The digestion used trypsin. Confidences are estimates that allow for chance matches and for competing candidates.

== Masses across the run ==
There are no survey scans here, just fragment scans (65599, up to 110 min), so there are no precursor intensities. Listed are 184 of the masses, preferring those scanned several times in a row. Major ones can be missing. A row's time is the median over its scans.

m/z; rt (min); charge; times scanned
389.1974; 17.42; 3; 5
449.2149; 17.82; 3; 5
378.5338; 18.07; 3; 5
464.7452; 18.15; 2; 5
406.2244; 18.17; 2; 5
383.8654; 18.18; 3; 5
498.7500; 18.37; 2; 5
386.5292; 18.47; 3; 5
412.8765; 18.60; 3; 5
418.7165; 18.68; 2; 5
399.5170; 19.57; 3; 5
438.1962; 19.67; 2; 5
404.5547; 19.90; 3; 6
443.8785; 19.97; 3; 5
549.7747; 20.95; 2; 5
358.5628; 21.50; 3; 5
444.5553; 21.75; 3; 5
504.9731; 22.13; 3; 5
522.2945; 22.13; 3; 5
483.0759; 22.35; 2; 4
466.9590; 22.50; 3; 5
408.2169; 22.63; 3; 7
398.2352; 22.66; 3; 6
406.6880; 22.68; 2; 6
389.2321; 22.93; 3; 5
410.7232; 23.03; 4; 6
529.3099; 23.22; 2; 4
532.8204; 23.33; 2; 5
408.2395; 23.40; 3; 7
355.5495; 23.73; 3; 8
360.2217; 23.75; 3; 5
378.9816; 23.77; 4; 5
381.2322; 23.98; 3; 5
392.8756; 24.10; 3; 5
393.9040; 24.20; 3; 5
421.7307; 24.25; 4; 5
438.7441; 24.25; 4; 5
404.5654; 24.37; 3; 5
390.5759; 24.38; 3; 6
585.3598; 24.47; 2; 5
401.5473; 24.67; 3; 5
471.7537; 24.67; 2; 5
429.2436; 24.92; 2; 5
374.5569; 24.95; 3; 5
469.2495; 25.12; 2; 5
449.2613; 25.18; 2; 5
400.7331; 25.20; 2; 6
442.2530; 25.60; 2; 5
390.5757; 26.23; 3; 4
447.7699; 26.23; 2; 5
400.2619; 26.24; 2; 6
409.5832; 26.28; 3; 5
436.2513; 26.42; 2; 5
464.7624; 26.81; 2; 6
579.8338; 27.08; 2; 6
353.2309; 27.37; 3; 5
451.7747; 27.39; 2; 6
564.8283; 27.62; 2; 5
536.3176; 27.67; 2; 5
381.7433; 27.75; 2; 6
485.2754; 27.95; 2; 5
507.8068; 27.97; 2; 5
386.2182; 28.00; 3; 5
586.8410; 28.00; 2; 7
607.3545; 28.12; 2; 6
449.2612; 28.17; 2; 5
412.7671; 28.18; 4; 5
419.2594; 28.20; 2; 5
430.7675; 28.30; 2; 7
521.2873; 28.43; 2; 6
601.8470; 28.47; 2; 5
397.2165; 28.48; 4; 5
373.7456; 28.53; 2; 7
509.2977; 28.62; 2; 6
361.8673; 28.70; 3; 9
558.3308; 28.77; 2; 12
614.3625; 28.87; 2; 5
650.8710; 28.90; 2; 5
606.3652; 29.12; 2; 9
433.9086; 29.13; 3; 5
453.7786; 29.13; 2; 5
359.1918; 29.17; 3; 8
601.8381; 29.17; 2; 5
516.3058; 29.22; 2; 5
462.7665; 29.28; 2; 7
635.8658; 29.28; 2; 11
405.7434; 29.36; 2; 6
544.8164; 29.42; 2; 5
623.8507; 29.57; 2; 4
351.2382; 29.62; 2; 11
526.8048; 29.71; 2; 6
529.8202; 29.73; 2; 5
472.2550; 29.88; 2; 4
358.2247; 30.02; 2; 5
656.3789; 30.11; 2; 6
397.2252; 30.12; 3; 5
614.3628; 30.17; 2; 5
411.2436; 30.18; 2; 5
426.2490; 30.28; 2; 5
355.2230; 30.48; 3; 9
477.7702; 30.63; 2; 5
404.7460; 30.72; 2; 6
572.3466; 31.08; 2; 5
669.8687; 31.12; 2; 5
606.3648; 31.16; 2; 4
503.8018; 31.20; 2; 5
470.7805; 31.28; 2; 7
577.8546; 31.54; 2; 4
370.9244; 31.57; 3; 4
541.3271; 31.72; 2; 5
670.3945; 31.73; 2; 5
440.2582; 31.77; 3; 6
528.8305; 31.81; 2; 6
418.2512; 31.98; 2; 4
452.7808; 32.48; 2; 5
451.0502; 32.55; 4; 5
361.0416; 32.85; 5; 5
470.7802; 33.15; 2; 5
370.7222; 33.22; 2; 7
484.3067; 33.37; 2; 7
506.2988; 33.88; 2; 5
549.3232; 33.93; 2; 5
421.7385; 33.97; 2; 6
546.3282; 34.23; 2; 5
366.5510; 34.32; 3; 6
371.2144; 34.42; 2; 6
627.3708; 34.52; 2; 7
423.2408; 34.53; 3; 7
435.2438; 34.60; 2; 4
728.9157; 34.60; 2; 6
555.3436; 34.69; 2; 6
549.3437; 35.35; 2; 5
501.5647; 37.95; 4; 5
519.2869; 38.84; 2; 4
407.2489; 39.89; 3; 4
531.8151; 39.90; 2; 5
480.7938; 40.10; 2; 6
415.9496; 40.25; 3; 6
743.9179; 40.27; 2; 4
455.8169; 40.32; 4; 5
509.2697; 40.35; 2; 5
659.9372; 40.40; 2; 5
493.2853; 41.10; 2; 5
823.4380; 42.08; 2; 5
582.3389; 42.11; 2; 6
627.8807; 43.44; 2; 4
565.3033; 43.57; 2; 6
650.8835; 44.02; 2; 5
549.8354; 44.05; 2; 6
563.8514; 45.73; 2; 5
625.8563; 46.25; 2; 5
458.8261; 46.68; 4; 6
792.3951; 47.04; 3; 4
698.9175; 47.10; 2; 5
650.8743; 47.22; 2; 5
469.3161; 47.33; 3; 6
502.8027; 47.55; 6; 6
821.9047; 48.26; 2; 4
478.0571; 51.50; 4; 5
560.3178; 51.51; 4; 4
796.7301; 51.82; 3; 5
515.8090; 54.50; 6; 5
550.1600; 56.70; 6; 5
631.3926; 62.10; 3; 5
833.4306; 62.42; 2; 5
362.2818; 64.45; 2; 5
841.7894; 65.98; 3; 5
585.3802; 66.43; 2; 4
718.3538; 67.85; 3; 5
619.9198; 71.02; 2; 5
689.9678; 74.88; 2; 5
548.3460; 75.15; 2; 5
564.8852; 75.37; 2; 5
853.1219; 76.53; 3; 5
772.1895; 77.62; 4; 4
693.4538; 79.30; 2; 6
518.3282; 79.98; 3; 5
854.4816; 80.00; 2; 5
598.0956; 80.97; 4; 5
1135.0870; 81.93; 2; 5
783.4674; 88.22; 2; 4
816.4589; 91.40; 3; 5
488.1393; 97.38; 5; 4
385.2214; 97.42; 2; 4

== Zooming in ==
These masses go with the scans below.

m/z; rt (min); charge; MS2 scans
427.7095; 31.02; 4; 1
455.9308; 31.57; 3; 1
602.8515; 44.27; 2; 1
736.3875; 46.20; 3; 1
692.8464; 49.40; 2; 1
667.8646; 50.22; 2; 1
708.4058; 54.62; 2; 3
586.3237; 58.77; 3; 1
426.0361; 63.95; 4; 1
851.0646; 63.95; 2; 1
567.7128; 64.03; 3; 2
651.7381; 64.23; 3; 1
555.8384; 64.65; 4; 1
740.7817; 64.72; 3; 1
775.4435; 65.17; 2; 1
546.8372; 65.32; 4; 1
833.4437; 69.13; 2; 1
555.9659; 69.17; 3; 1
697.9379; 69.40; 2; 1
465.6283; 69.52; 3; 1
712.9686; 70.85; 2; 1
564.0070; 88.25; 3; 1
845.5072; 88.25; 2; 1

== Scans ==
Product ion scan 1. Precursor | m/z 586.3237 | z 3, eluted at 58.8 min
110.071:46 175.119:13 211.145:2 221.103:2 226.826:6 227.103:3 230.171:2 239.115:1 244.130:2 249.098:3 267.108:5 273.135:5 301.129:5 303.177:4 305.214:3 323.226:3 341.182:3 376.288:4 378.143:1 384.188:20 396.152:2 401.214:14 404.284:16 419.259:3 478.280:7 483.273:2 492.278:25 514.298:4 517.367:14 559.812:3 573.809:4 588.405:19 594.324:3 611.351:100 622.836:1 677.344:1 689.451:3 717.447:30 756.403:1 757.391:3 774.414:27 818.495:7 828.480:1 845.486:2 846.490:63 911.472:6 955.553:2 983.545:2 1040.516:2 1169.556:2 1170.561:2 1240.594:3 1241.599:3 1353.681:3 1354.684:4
ID: [TMTpro]-VLAEEHYPLPER
Assignment confidence: very strong
Labelled peaks:
| m/z | ion |
|---|---|
| 110.071 | imm. H |
| 175.119 | y1 |
| 211.145 | PL internal |
| 227.103 | PE internal |
| 239.115 | EH-28 internal |
| 249.098 | EH-18 internal |
| 267.108 | EH internal |
| 273.135 | HY-28 internal |
| 301.129 | HY internal |
| 305.214 | whole tag |
| 376.288 | a1 |
| 378.143 | EEH-18 internal |
| 384.188 | y3-17 |
| 396.152 | EEH internal |
| 401.214 | y3 |
| 404.284 | b1 |
| 483.273 | b6-18^2+ |
| 492.278 | b6^2+ |
| 514.298 | y4 |
| 517.367 | b2 |
| 573.809 | b7^2+ |
| 588.405 | b3 |
| 594.324 | y5-17 |
| 611.351 | y5 |
| 677.344 | y11^2+ |
| 689.451 | a4 |
| 717.447 | b4 |
| 756.403 | y6-18 |
| 757.391 | y6-17 |
| 774.414 | y6 |
| 818.495 | a5 |
| 828.480 | b5-18 |
| 846.490 | b5 |
| 911.472 | y7 |
| 955.553 | a6 |
| 983.545 | b6 |
| 1040.516 | y8 |
| 1169.556 | y9 |
| 1170.561 | y9 isotope |
| 1240.594 | y10 |
| 1241.599 | y10 isotope |
| 1353.681 | y11 |
| 1354.684 | y11 isotope |

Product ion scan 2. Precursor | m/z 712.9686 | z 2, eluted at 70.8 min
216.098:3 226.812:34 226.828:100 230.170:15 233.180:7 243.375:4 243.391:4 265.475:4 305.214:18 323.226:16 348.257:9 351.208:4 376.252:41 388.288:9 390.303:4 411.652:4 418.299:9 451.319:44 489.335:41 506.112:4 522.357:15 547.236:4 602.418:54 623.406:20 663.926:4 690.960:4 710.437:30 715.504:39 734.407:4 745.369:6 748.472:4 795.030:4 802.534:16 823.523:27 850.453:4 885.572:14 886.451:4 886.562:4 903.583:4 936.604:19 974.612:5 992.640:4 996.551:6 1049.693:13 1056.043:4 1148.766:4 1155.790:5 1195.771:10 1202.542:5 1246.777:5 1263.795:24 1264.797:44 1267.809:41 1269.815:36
ID: [TMTpro]-ALLLSTAK[TMTpro]
Assignment confidence: very strong
Labelled peaks:
| m/z | ion |
|---|---|
| 305.214 | whole tag |
| 348.257 | a1 |
| 376.252 | b1 |
| 451.319 | y1 |
| 489.335 | b2 |
| 522.357 | y2 |
| 602.418 | b3 |
| 623.406 | y3 |
| 710.437 | y4 |
| 715.504 | b4 |
| 802.534 | b5 |
| 823.523 | y5 |
| 885.572 | b6-18 |
| 903.583 | b6 |
| 936.604 | y6 |
| 974.612 | b7 |
| 1049.693 | y7 |

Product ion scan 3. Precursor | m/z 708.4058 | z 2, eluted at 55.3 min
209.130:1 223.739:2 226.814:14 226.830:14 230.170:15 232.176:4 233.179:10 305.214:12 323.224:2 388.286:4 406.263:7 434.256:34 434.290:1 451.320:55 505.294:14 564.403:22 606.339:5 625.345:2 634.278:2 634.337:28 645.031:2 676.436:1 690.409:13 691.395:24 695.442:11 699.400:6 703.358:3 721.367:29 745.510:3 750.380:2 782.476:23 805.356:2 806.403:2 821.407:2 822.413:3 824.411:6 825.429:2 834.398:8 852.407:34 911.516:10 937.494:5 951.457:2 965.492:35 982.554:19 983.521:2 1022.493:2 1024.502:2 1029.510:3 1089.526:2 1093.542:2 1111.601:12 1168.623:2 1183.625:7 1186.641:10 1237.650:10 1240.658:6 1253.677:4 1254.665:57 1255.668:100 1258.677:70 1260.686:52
ID: [TMTpro]-EAESMLK[TMTpro]
Assignment confidence: very strong
Labelled peaks:
| m/z | ion |
|---|---|
| 305.214 | whole tag |
| 406.263 | a1 |
| 434.256 | b1 |
| 434.290 | y1-17 |
| 451.320 | y1 |
| 505.294 | b2 |
| 564.403 | y2 |
| 606.339 | a3 |
| 634.337 | b3 |
| 695.442 | y3 |
| 699.400 | parent-18^2+ |
| 703.358 | b4-18 |
| 721.367 | b4 |
| 782.476 | y4 |
| 824.411 | a5 |
| 834.398 | b5-18 |
| 852.407 | b5 |
| 911.516 | y5 |
| 937.494 | a6 |
| 965.492 | b6 |
| 982.554 | y6 |

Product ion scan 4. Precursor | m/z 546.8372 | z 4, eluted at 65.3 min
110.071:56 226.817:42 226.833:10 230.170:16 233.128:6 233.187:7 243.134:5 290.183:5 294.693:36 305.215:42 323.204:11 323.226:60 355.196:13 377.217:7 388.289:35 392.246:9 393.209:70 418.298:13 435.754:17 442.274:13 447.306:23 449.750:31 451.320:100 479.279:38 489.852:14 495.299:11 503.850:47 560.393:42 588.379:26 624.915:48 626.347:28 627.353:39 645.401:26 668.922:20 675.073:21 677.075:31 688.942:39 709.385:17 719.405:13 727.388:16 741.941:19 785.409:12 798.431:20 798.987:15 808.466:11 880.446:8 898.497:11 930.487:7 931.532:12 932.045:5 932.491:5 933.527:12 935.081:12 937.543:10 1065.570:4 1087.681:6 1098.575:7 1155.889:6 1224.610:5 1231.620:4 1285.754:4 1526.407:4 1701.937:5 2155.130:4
ID: [TMTpro]-VK[TMTpro]GILEQYGHK[TMTpro]
Assignment confidence: very strong
Labelled peaks:
| m/z | ion |
|---|---|
| 110.071 | imm. H |
| 294.693 | y2^2+ |
| 305.215 | whole tag |
| 323.204 | y3^2+ |
| 447.306 | b3^2+ |
| 451.320 | y1 |
| 503.850 | b4^2+ |
| 560.393 | b5^2+ |
| 588.379 | y2 |
| 624.915 | b6^2+ |
| 645.401 | y3 |
| 688.942 | b7^2+ |
| 798.987 | b9^2+ |
| 808.466 | y4 |
| 1065.570 | y6 |

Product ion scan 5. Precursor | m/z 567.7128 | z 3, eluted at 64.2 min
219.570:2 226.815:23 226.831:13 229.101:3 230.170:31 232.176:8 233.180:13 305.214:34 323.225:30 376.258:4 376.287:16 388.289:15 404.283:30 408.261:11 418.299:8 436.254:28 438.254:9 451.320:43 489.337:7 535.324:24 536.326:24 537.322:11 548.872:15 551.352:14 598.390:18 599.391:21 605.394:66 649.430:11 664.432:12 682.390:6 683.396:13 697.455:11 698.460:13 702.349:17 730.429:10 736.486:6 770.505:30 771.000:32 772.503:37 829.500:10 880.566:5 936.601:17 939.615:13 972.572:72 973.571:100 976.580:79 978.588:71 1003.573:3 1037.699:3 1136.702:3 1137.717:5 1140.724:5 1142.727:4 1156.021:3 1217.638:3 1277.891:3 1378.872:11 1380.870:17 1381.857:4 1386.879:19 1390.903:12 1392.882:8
ID: [TMTpro]-VFLK[TMTpro]PGK[TMTpro]
Assignment confidence: strong
Labelled peaks:
| m/z | ion |
|---|---|
| 305.214 | whole tag |
| 376.287 | a1 |
| 404.283 | b1 |
| 451.320 | y1 |
| 548.872 | b4^2+ |
| 551.352 | b2 |
| 605.394 | y3 |
| 649.430 | y6^2+ |
| 664.432 | b3 |
| 1037.699 | y4 |

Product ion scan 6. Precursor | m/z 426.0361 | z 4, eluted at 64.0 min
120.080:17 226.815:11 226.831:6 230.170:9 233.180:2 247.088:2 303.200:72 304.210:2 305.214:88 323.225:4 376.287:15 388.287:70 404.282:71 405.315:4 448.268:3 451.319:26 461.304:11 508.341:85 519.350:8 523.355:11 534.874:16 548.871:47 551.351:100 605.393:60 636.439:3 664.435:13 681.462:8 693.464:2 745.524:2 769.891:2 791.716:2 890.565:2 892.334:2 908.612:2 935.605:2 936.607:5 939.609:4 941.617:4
The same neutral mass as scan 5, in a different charge state and at about the same time. Shared peaks include that scan's b1, b2, b3, b4^2+, y1 and y3.
ID: [TMTpro]-VFLK[TMTpro]PGK[TMTpro]
Assignment confidence: very strong
Labelled peaks:
| m/z | ion |
|---|---|
| 120.080 | imm. F |
| 303.200 | y3^2+ |
| 305.214 | whole tag |
| 376.287 | a1 |
| 404.282 | b1 |
| 451.319 | y1 |
| 508.341 | y2 |
| 519.350 | y4^2+ |
| 523.355 | a2 |
| 548.871 | b4^2+ |
| 551.351 | b2 |
| 605.393 | y3 |
| 636.439 | a3 |
| 664.435 | b3 |
| 693.464 | FLK[TMTpro] internal |

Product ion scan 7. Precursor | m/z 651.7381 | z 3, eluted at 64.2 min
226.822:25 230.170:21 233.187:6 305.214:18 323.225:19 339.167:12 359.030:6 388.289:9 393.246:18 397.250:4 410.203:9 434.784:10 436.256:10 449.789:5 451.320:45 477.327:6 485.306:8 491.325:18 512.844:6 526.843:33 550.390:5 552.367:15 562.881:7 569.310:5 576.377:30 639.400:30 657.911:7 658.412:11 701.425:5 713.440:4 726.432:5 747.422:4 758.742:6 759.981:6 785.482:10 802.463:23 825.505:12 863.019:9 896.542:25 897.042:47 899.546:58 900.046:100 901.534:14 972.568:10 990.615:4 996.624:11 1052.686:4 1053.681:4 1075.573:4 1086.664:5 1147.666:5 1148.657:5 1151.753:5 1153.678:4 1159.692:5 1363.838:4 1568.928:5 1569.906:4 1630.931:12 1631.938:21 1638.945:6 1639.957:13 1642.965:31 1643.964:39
ID: [TMTpro]-MK[TMTpro]LAVYSTK[TMTpro]
Assignment confidence: very strong
Labelled peaks:
| m/z | ion |
|---|---|
| 305.214 | whole tag |
| 434.784 | b2^2+ |
| 436.256 | b1 |
| 451.320 | y1 |
| 491.325 | b3^2+ |
| 526.843 | b4^2+ |
| 552.367 | y2 |
| 576.377 | b5^2+ |
| 639.400 | y3 |
| 657.911 | b6^2+ |
| 701.425 | b7^2+ |
| 802.463 | y4 |
| 901.534 | y5 |
| 972.568 | y6 |
| 1052.686 | b4 |
| 1053.681 | b4 isotope |
| 1151.753 | b5 |

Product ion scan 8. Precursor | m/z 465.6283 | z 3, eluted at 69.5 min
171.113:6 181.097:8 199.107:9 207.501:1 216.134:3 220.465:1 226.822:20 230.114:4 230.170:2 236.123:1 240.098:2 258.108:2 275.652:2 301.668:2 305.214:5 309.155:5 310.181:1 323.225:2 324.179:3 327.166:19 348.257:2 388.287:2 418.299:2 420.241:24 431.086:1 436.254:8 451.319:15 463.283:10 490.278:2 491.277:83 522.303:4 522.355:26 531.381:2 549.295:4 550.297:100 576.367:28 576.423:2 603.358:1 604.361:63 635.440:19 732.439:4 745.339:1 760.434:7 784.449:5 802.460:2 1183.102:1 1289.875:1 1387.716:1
ID: [TMTpro]-MNPLLAK[TMTpro]
Assignment confidence: very strong
Labelled peaks:
| m/z | ion |
|---|---|
| 305.214 | whole tag |
| 436.254 | b1 |
| 451.319 | y1 |
| 522.303 | a2 |
| 522.355 | y2 |
| 550.297 | b2 |
| 635.440 | y3 |
| 732.439 | a4 |
| 760.434 | b4 |

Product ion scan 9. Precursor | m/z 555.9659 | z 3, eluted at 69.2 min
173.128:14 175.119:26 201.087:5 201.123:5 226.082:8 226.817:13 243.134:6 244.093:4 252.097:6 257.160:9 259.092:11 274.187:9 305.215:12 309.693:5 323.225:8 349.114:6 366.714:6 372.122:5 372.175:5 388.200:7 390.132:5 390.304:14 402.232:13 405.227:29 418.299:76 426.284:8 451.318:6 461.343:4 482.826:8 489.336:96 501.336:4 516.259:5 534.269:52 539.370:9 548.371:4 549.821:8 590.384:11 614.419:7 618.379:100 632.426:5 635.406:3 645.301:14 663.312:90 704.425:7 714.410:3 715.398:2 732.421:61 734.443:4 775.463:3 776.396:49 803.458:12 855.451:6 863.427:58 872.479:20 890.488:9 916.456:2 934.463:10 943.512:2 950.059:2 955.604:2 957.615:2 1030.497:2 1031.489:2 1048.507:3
ID: [TMTpro]-LAENASLEEMVR
Assignment confidence: very strong
Labelled peaks:
| m/z | ion |
|---|---|
| 173.128 | SL-28 internal |
| 175.119 | y1 |
| 201.087 | AE internal |
| 201.123 | SL internal |
| 226.082 | EN-18 internal |
| 243.134 | LE internal |
| 244.093 | EN internal |
| 257.160 | y2-17 |
| 259.092 | EE internal |
| 274.187 | y2 |
| 305.215 | whole tag |
| 372.122 | EEM-18 internal |
| 372.175 | LEE internal |
| 388.200 | y3-17 |
| 390.132 | EEM internal |
| 390.304 | a1 |
| 405.227 | y3 |
| 418.299 | b1 |
| 461.343 | a2 |
| 489.336 | b2 |
| 516.259 | y4-18 |
| 534.269 | y4 |
| 590.384 | a3 |
| 618.379 | b3 |
| 645.301 | y5-18 |
| 663.312 | y5 |
| 704.425 | a4 |
| 714.410 | b4-18 |
| 715.398 | b4-17 |
| 732.421 | b4 |
| 775.463 | a5 |
| 776.396 | y6 |
| 803.458 | b5 |
| 863.427 | y7 |
| 872.479 | b6-18 |
| 890.488 | b6 |
| 916.456 | y8-18 |
| 934.463 | y8 |
| 1030.497 | y9-18 |
| 1031.489 | y9-17 |
| 1048.507 | y9 |

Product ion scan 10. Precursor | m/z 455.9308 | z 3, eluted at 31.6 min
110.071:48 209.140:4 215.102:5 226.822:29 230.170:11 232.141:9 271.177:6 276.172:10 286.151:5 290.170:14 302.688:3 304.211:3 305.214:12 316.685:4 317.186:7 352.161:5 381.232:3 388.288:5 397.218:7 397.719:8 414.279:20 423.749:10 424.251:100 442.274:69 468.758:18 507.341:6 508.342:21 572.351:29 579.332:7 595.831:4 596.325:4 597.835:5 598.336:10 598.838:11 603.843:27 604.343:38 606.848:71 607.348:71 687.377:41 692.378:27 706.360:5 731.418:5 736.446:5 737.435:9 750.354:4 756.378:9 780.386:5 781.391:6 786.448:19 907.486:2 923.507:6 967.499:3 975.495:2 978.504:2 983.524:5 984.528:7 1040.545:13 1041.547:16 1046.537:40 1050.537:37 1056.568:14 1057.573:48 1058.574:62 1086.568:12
ID: [TMTpro]-HHVDVGQIR selected as M+1
Assignment confidence: strong
Labelled peaks:
| m/z | ion |
|---|---|
| 110.071 | imm. H |
| 271.177 | y2-17 |
| 290.170 | b2^2+ |
| 305.214 | whole tag |
| 352.161 | HVD internal |
| 397.218 | b4^2+ |
| 397.719 | b4^2+ isotope |
| 414.279 | a1 |
| 442.274 | b1 |
| 572.351 | y5 |
| 579.332 | b2 |
| 595.831 | b8^2+ |
| 687.377 | y6 |
| 786.448 | y7 |
| 923.507 | y8 |

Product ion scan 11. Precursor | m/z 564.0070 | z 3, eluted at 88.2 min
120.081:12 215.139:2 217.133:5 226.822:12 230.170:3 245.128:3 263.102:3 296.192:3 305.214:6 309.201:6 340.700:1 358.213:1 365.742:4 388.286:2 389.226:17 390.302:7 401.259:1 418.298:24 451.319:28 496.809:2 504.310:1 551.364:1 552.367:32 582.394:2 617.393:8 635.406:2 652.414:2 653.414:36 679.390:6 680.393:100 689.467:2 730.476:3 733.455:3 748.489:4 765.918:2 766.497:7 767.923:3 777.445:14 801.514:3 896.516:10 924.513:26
ID: [TMTpro]-IFDPFLTTK[TMTpro]
Assignment confidence: very strong
Labelled peaks:
| m/z | ion |
|---|---|
| 120.081 | imm. F |
| 215.139 | LT internal |
| 217.133 | PF-28 internal |
| 245.128 | PF internal |
| 263.102 | FD internal |
| 305.214 | whole tag |
| 358.213 | PFL internal |
| 390.302 | a1 |
| 418.298 | b1 |
| 451.319 | y1 |
| 496.809 | y6-18^2+ |
| 552.367 | y2 |
| 635.406 | y3-18 |
| 653.414 | y3 |
| 680.393 | b3 |
| 748.489 | y4-18 |
| 766.497 | y4 |
| 777.445 | b4 |
| 896.516 | a5 |
| 924.513 | b5 |

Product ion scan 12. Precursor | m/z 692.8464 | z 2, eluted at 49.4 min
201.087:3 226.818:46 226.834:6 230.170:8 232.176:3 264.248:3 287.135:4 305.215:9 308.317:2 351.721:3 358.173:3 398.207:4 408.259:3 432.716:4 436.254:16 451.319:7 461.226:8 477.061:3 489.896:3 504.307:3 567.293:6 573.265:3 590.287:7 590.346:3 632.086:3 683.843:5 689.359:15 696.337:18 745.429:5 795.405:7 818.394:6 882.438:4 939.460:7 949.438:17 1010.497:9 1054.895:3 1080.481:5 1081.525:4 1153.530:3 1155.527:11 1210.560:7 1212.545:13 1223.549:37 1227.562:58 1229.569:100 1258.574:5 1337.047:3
ID: [TMTpro]-MMEVSGAAER
Assignment confidence: very strong
Labelled peaks:
| m/z | ion |
|---|---|
| 287.135 | y2-17 |
| 305.215 | whole tag |
| 358.173 | y3-17 |
| 408.259 | a1 |
| 436.254 | b1 |
| 567.293 | b2 |
| 573.265 | y6-17 |
| 590.287 | y6 |
| 683.843 | parent-18^2+ |
| 689.359 | y7 |
| 696.337 | b3 |
| 795.405 | b4 |
| 818.394 | y8 |
| 882.438 | b5 |
| 939.460 | b6 |
| 949.438 | y9 |
| 1010.497 | b7 |
| 1081.525 | b8 |
| 1210.560 | b9 |

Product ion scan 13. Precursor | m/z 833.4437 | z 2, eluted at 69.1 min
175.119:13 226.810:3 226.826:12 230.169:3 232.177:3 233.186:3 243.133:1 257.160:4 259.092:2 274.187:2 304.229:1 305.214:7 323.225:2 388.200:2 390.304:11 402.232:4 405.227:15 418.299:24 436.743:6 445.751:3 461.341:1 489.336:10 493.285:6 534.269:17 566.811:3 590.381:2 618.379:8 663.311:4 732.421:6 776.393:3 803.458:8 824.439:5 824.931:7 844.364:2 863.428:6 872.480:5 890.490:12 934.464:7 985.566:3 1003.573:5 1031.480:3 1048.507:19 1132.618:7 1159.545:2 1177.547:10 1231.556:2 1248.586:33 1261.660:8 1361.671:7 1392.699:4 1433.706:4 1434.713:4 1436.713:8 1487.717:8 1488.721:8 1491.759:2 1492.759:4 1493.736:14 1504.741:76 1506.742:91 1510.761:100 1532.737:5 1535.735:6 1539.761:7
The same neutral mass as scan 9, in a different charge state and at about the same time. Shared peaks include that scan's y2, y3, y4, y5, y6, y7, y8 and y9.
ID: [TMTpro]-LAENASLEEMVR
Assignment confidence: very strong
Labelled peaks:
| m/z | ion |
|---|---|
| 175.119 | y1 |
| 243.133 | LE internal |
| 257.160 | y2-17 |
| 259.092 | EE internal |
| 274.187 | y2 |
| 305.214 | whole tag |
| 388.200 | y3-17 |
| 390.304 | a1 |
| 405.227 | y3 |
| 418.299 | b1 |
| 461.341 | a2 |
| 489.336 | b2 |
| 534.269 | y4 |
| 590.381 | a3 |
| 618.379 | b3 |
| 663.311 | y5 |
| 732.421 | b4 |
| 776.393 | y6 |
| 803.458 | b5 |
| 824.439 | parent-18^2+ |
| 824.931 | parent-17^2+ |
| 863.428 | y7 |
| 872.480 | b6-18 |
| 890.490 | b6 |
| 934.464 | y8 |
| 985.566 | b7-18 |
| 1003.573 | b7 |
| 1031.480 | y9-17 |
| 1048.507 | y9 |
| 1132.618 | b8 |
| 1159.545 | y10-18 |
| 1177.547 | y10 |
| 1231.556 | y11-17 |
| 1248.586 | y11 |
| 1261.660 | b9 |
| 1392.699 | b10 |
| 1491.759 | b11 |
| 1492.759 | b11 isotope |

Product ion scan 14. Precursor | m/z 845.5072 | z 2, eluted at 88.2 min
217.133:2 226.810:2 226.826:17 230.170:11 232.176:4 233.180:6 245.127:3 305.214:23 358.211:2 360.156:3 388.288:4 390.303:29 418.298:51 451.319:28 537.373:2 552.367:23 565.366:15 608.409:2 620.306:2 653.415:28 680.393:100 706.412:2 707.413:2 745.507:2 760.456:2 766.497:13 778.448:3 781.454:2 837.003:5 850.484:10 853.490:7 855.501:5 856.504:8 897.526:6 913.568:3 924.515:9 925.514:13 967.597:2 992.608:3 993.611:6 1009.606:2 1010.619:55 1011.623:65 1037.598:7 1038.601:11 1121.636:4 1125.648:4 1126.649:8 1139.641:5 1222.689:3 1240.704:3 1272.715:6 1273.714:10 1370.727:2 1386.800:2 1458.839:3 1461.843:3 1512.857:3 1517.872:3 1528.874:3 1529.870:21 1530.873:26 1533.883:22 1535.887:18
Same neutral mass as scan 11, at another charge and at about the same time. The peaks in common include scan 11's b1, b3, b5, y1, y2, y3 and y4.
ID: [TMTpro]-IFDPFLTTK[TMTpro]
Assignment confidence: very strong
Labelled peaks:
| m/z | ion |
|---|---|
| 217.133 | PF-28 internal |
| 245.127 | PF internal |
| 305.214 | whole tag |
| 358.211 | PFL internal |
| 360.156 | FDP internal |
| 390.303 | a1 |
| 418.298 | b1 |
| 451.319 | y1 |
| 537.373 | a2 |
| 552.367 | y2 |
| 565.366 | b2 |
| 653.415 | y3 |
| 680.393 | b3 |
| 766.497 | y4 |
| 913.568 | y5 |
| 924.515 | b5 |
| 992.608 | y6-18 |
| 1009.606 | a6 |
| 1010.619 | y6 |
| 1011.623 | y6 isotope |
| 1037.598 | b6 |
| 1125.648 | y7 |
| 1272.715 | y8 |

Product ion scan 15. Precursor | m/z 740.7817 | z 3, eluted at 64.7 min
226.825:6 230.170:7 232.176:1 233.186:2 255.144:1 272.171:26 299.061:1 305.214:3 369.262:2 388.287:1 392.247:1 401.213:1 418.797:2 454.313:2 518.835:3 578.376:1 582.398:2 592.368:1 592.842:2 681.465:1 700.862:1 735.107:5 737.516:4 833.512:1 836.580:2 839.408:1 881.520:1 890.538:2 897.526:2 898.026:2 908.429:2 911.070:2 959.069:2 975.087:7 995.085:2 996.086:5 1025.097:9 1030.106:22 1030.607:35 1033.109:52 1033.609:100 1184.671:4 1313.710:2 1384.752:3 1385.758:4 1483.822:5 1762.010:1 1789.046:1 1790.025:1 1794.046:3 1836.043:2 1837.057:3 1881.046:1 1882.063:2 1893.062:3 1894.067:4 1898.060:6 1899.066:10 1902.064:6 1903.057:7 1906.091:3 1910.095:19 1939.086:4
ID: [TMTpro]-K[TMTpro]VAEFFGK[TMTpro]EPR
Assignment confidence: very strong
Labelled peaks:
| m/z | ion |
|---|---|
| 255.144 | y2-17 |
| 272.171 | y2 |
| 305.214 | whole tag |
| 369.262 | b1^2+ |
| 401.213 | y3 |
| 418.797 | b2^2+ |
| 454.313 | b3^2+ |
| 518.835 | b4^2+ |
| 592.368 | b5^2+ |
| 592.842 | y7^2+ |
| 735.107 | parent-17^3+ |
| 737.516 | b1 |
| 833.512 | y4 |
| 836.580 | b2 |
| 890.538 | y5 |
| 975.087 | b9^2+ |
| 1184.671 | y7 |
| 1313.710 | y8 |
| 1384.752 | y9 |
| 1385.758 | y9 isotope |
| 1483.822 | y10 |

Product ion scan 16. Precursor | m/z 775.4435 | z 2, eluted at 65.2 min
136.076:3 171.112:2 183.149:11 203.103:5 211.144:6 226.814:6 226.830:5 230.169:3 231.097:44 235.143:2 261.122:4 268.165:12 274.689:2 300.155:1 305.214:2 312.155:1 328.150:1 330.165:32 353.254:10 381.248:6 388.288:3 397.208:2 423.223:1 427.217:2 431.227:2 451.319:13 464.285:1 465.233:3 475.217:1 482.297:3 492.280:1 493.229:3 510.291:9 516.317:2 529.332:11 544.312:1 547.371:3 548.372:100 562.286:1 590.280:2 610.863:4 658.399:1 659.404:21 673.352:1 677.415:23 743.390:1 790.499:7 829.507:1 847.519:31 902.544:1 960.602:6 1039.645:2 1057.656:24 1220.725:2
ID: TEVYPIGIEPK[TMTpro]
Assignment confidence: very strong
Labelled peaks:
| m/z | ion |
|---|---|
| 136.076 | imm. Y |
| 171.112 | IG internal |
| 183.149 | PI-28 internal |
| 203.103 | a2 |
| 211.144 | PI internal |
| 231.097 | b2 |
| 261.122 | YP internal |
| 268.165 | PIG internal |
| 300.155 | GIE internal |
| 305.214 | whole tag |
| 312.155 | b3-18 |
| 330.165 | b3 |
| 381.248 | PIGI internal |
| 397.208 | GIEP internal |
| 431.227 | YPIG internal |
| 451.319 | y1 |
| 465.233 | a4 |
| 475.217 | b4-18 |
| 493.229 | b4 |
| 510.291 | PIGIE internal |
| 529.332 | y7^2+ |
| 548.372 | y2 |
| 562.286 | a5 |
| 590.280 | b5 |
| 610.863 | y8^2+ |
| 659.404 | y3-18 |
| 677.415 | y3 |
| 790.499 | y4 |
| 829.507 | y5-18 |
| 847.519 | y5 |
| 960.602 | y6 |
| 1039.645 | y7-18 |
| 1057.656 | y7 |
| 1220.725 | y8 |

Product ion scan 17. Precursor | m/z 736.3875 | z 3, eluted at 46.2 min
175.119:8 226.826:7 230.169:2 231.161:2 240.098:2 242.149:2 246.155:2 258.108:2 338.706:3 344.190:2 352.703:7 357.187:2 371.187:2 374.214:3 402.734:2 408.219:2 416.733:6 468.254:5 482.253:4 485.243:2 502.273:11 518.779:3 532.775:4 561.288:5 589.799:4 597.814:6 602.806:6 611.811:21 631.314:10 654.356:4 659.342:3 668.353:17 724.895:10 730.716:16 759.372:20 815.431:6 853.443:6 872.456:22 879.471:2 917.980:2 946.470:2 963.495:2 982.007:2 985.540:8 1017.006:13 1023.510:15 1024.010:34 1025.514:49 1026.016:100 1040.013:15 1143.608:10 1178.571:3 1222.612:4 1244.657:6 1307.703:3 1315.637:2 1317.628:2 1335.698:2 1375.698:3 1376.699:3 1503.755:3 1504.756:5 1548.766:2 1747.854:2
ID: [TMTpro]-RNEQMTGTILQEQQAR
Assignment confidence: very strong
Labelled peaks:
| m/z | ion |
|---|---|
| 175.119 | y1 |
| 231.161 | b1^2+ |
| 240.098 | EQ-18 internal |
| 242.149 | LQ internal |
| 246.155 | y2 |
| 258.108 | EQ internal |
| 344.190 | b3-17^2+ |
| 352.703 | b3^2+ |
| 357.187 | y3-17 |
| 371.187 | y6-18^2+ |
| 374.214 | y3 |
| 408.219 | b4-17^2+ |
| 416.733 | b4^2+ |
| 482.253 | b5^2+ |
| 485.243 | y4-17 |
| 502.273 | y4 |
| 532.775 | b6^2+ |
| 561.288 | b7^2+ |
| 602.806 | b8-18^2+ |
| 611.811 | b8^2+ |
| 631.314 | y5 |
| 659.342 | b9-18^2+ |
| 668.353 | b9^2+ |
| 724.895 | b10^2+ |
| 730.716 | parent-17^3+ |
| 759.372 | y6 |
| 815.431 | b4-17 |
| 853.443 | b12^2+ |
| 872.456 | y7 |
| 946.470 | b5-17 |
| 963.495 | b5 |
| 985.540 | y8 |
| 1143.608 | y10 |
| 1222.612 | b8 |
| 1244.657 | y11 |
| 1307.703 | a9 |
| 1335.698 | b9 |
| 1375.698 | y12 |
| 1376.699 | y12 isotope |
| 1503.755 | y13 |
| 1504.756 | y13 isotope |

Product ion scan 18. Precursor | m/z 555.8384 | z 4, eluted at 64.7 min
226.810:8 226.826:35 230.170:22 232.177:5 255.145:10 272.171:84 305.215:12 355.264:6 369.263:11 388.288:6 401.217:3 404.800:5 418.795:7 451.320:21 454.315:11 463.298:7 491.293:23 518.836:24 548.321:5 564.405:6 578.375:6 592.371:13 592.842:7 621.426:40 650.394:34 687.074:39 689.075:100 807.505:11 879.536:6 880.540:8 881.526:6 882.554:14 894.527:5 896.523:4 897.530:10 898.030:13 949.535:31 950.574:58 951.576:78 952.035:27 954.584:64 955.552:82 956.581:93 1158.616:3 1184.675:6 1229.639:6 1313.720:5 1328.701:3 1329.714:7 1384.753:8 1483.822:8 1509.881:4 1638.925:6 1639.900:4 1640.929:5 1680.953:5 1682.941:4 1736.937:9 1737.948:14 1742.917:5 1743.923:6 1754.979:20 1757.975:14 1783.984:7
The same neutral mass as scan 15, in a different charge state and at about the same time. The peaks in common include scan 15's b5^2+, y2, y3, y7, y7^2+, y8, y9 and y10.
ID: [TMTpro]-K[TMTpro]VAEFFGK[TMTpro]EPR
Assignment confidence: very strong
Labelled peaks:
| m/z | ion |
|---|---|
| 255.145 | y2-17 |
| 272.171 | y2 |
| 305.215 | whole tag |
| 369.263 | b1^2+ |
| 401.217 | y3 |
| 418.795 | b2^2+ |
| 454.315 | b3^2+ |
| 518.836 | b4^2+ |
| 592.371 | b5^2+ |
| 592.842 | y7^2+ |
| 650.394 | b9^3+ |
| 1184.675 | y7 |
| 1313.720 | y8 |
| 1384.753 | y9 |
| 1483.822 | y10 |

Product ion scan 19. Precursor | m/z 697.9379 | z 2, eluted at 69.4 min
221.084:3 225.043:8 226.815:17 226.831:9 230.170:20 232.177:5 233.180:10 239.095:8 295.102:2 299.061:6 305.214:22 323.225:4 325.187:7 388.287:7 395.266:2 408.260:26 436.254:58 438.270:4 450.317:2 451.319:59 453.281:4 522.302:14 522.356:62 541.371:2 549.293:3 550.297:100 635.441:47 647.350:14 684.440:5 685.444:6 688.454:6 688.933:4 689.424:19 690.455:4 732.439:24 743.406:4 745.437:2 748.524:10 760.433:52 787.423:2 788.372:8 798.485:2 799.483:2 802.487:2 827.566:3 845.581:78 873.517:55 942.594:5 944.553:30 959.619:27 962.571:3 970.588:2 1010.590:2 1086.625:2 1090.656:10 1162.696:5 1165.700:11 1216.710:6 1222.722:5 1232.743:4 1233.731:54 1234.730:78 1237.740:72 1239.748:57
The same neutral mass as scan 8, in a different charge state and at about the same time. The peaks in common include scan 8's b1, b2, b4, y1, y2 and y3.
ID: [TMTpro]-MNPLLAK[TMTpro]
Assignment confidence: very strong
Labelled peaks:
| m/z | ion |
|---|---|
| 305.214 | whole tag |
| 325.187 | NPL internal |
| 395.266 | PLLA internal |
| 408.260 | a1 |
| 436.254 | b1 |
| 438.270 | NPLL internal |
| 451.319 | y1 |
| 522.302 | a2 |
| 522.356 | y2 |
| 550.297 | b2 |
| 635.441 | y3 |
| 647.350 | b3 |
| 688.933 | parent-18^2+ |
| 689.424 | parent-17^2+ |
| 732.439 | a4 |
| 743.406 | b4-17 |
| 748.524 | y4 |
| 760.433 | b4 |
| 845.581 | y5 |
| 873.517 | b5 |
| 942.594 | y6-17 |
| 944.553 | b6 |
| 959.619 | y6 |

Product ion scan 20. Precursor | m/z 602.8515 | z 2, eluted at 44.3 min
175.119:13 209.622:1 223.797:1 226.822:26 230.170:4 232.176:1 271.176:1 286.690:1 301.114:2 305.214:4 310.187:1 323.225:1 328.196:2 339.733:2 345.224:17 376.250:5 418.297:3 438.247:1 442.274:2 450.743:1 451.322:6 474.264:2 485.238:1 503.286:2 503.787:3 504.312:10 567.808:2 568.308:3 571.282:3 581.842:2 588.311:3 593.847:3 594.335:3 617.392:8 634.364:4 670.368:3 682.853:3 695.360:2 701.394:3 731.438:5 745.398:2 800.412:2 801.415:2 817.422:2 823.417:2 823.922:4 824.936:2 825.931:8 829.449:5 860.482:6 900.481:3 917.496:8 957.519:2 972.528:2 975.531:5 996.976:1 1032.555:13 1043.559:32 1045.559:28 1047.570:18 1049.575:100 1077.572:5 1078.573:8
ID: [TMTpro]-AQLNEGLR
Assignment confidence: very strong
Labelled peaks:
| m/z | ion |
|---|---|
| 175.119 | y1 |
| 271.176 | y2-17 |
| 301.114 | NEG internal |
| 305.214 | whole tag |
| 328.196 | y3-17 |
| 345.224 | y3 |
| 376.250 | b1 |
| 474.264 | y4 |
| 504.312 | b2 |
| 571.282 | y5-17 |
| 588.311 | y5 |
| 593.847 | parent-18^2+ |
| 594.335 | parent-17^2+ |
| 617.392 | b3 |
| 701.394 | y6 |
| 731.438 | b4 |
| 829.449 | y7 |
| 860.482 | b5 |
| 900.481 | b6-17 |
| 917.496 | b6 |

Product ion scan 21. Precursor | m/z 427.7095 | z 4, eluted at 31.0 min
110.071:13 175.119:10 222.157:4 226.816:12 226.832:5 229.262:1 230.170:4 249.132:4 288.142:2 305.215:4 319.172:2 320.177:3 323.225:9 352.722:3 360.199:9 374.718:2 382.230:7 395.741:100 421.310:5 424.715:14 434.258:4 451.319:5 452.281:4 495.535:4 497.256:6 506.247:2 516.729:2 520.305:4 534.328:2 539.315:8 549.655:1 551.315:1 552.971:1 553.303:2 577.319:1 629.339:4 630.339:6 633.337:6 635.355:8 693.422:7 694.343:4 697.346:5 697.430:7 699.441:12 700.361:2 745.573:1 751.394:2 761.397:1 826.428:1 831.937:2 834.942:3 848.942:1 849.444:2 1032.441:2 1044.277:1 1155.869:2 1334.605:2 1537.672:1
ID: [TMTpro]-FSHGDYAEHGQR
Assignment confidence: very strong
Labelled peaks:
| m/z | ion |
|---|---|
| 110.071 | imm. H |
| 175.119 | y1 |
| 249.132 | y4^2+ |
| 305.215 | whole tag |
| 360.199 | y3 |
| 424.715 | b5^2+ |
| 452.281 | b1 |
| 497.256 | y4 |
| 506.247 | b6^2+ |
| 516.729 | y9^2+ |
| 539.315 | b2 |
| 1032.441 | y9 |

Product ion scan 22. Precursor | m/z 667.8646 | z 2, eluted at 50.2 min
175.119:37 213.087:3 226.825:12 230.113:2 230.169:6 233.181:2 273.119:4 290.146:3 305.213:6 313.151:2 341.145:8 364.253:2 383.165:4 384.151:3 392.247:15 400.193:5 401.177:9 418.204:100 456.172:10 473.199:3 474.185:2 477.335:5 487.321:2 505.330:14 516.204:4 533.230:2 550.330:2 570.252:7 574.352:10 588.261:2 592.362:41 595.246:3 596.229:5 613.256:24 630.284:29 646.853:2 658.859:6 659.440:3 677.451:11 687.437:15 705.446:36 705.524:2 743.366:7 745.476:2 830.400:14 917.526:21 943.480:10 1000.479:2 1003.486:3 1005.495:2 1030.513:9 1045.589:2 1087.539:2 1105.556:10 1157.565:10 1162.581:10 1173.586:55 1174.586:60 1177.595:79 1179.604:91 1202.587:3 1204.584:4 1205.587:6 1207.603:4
ID: [TMTpro]-SISIPDQDR
Assignment confidence: very strong
Labelled peaks:
| m/z | ion |
|---|---|
| 175.119 | y1 |
| 213.087 | PD internal |
| 273.119 | y2-17 |
| 290.146 | y2 |
| 305.213 | whole tag |
| 341.145 | PDQ internal |
| 364.253 | a1 |
| 392.247 | b1 |
| 400.193 | y3-18 |
| 401.177 | y3-17 |
| 418.204 | y3 |
| 456.172 | PDQD internal |
| 477.335 | a2 |
| 487.321 | b2-18 |
| 505.330 | b2 |
| 516.204 | y4-17 |
| 533.230 | y4 |
| 574.352 | b3-18 |
| 592.362 | b3 |
| 613.256 | y5-17 |
| 630.284 | y5 |
| 658.859 | parent-18^2+ |
| 677.451 | a4 |
| 687.437 | b4-18 |
| 705.446 | b4 |
| 743.366 | y6 |
| 830.400 | y7 |
| 917.526 | b6 |
| 943.480 | y8 |
| 1045.589 | b7 |

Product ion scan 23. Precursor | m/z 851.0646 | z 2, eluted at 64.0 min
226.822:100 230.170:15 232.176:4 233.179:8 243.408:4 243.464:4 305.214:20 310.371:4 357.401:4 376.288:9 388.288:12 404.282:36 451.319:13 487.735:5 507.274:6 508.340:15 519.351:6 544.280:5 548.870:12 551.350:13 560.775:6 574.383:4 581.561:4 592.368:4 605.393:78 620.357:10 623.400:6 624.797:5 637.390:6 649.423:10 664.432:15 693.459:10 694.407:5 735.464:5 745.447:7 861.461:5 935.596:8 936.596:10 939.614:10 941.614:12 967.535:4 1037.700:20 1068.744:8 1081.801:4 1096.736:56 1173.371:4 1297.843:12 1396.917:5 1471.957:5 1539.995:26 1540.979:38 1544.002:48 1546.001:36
Same neutral mass as scan 6, at another charge and at about the same time. Recurring here: scan 6's b1, b2, b3, b4^2+, y1, y2, y3 and y4^2+.
ID: [TMTpro]-VFLK[TMTpro]PGK[TMTpro]
Assignment confidence: very strong
Labelled peaks:
| m/z | ion |
|---|---|
| 305.214 | whole tag |
| 376.288 | a1 |
| 404.282 | b1 |
| 451.319 | y1 |
| 508.340 | y2 |
| 519.351 | y4^2+ |
| 548.870 | b4^2+ |
| 551.350 | b2 |
| 605.393 | y3 |
| 649.423 | y6^2+ |
| 664.432 | b3 |
| 693.459 | FLK[TMTpro] internal |
| 1037.700 | y4 |
| 1068.744 | a4 |
| 1096.736 | b4 |
| 1297.843 | y6 |

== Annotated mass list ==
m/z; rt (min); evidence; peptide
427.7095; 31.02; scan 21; [TMTpro]-FSHGDYAEHGQR
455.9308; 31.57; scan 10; [TMTpro]-HHVDVGQIR selected as M+1
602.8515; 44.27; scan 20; [TMTpro]-AQLNEGLR
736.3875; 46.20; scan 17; [TMTpro]-RNEQMTGTILQEQQAR
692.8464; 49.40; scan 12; [TMTpro]-MMEVSGAAER
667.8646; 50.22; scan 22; [TMTpro]-SISIPDQDR
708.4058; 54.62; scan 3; [TMTpro]-EAESMLK[TMTpro]
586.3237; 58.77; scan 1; [TMTpro]-VLAEEHYPLPER
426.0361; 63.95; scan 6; [TMTpro]-VFLK[TMTpro]PGK[TMTpro]
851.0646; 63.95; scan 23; [TMTpro]-VFLK[TMTpro]PGK[TMTpro]
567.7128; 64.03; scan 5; [TMTpro]-VFLK[TMTpro]PGK[TMTpro]
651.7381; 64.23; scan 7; [TMTpro]-MK[TMTpro]LAVYSTK[TMTpro]
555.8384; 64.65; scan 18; [TMTpro]-K[TMTpro]VAEFFGK[TMTpro]EPR
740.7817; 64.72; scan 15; [TMTpro]-K[TMTpro]VAEFFGK[TMTpro]EPR
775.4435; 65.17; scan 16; TEVYPIGIEPK[TMTpro]
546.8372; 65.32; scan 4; [TMTpro]-VK[TMTpro]GILEQYGHK[TMTpro]
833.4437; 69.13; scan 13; [TMTpro]-LAENASLEEMVR
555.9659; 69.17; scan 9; [TMTpro]-LAENASLEEMVR
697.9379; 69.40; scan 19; [TMTpro]-MNPLLAK[TMTpro]
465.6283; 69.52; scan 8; [TMTpro]-MNPLLAK[TMTpro]
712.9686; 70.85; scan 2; [TMTpro]-ALLLSTAK[TMTpro]
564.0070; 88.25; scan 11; [TMTpro]-IFDPFLTTK[TMTpro]
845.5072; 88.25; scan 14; [TMTpro]-IFDPFLTTK[TMTpro]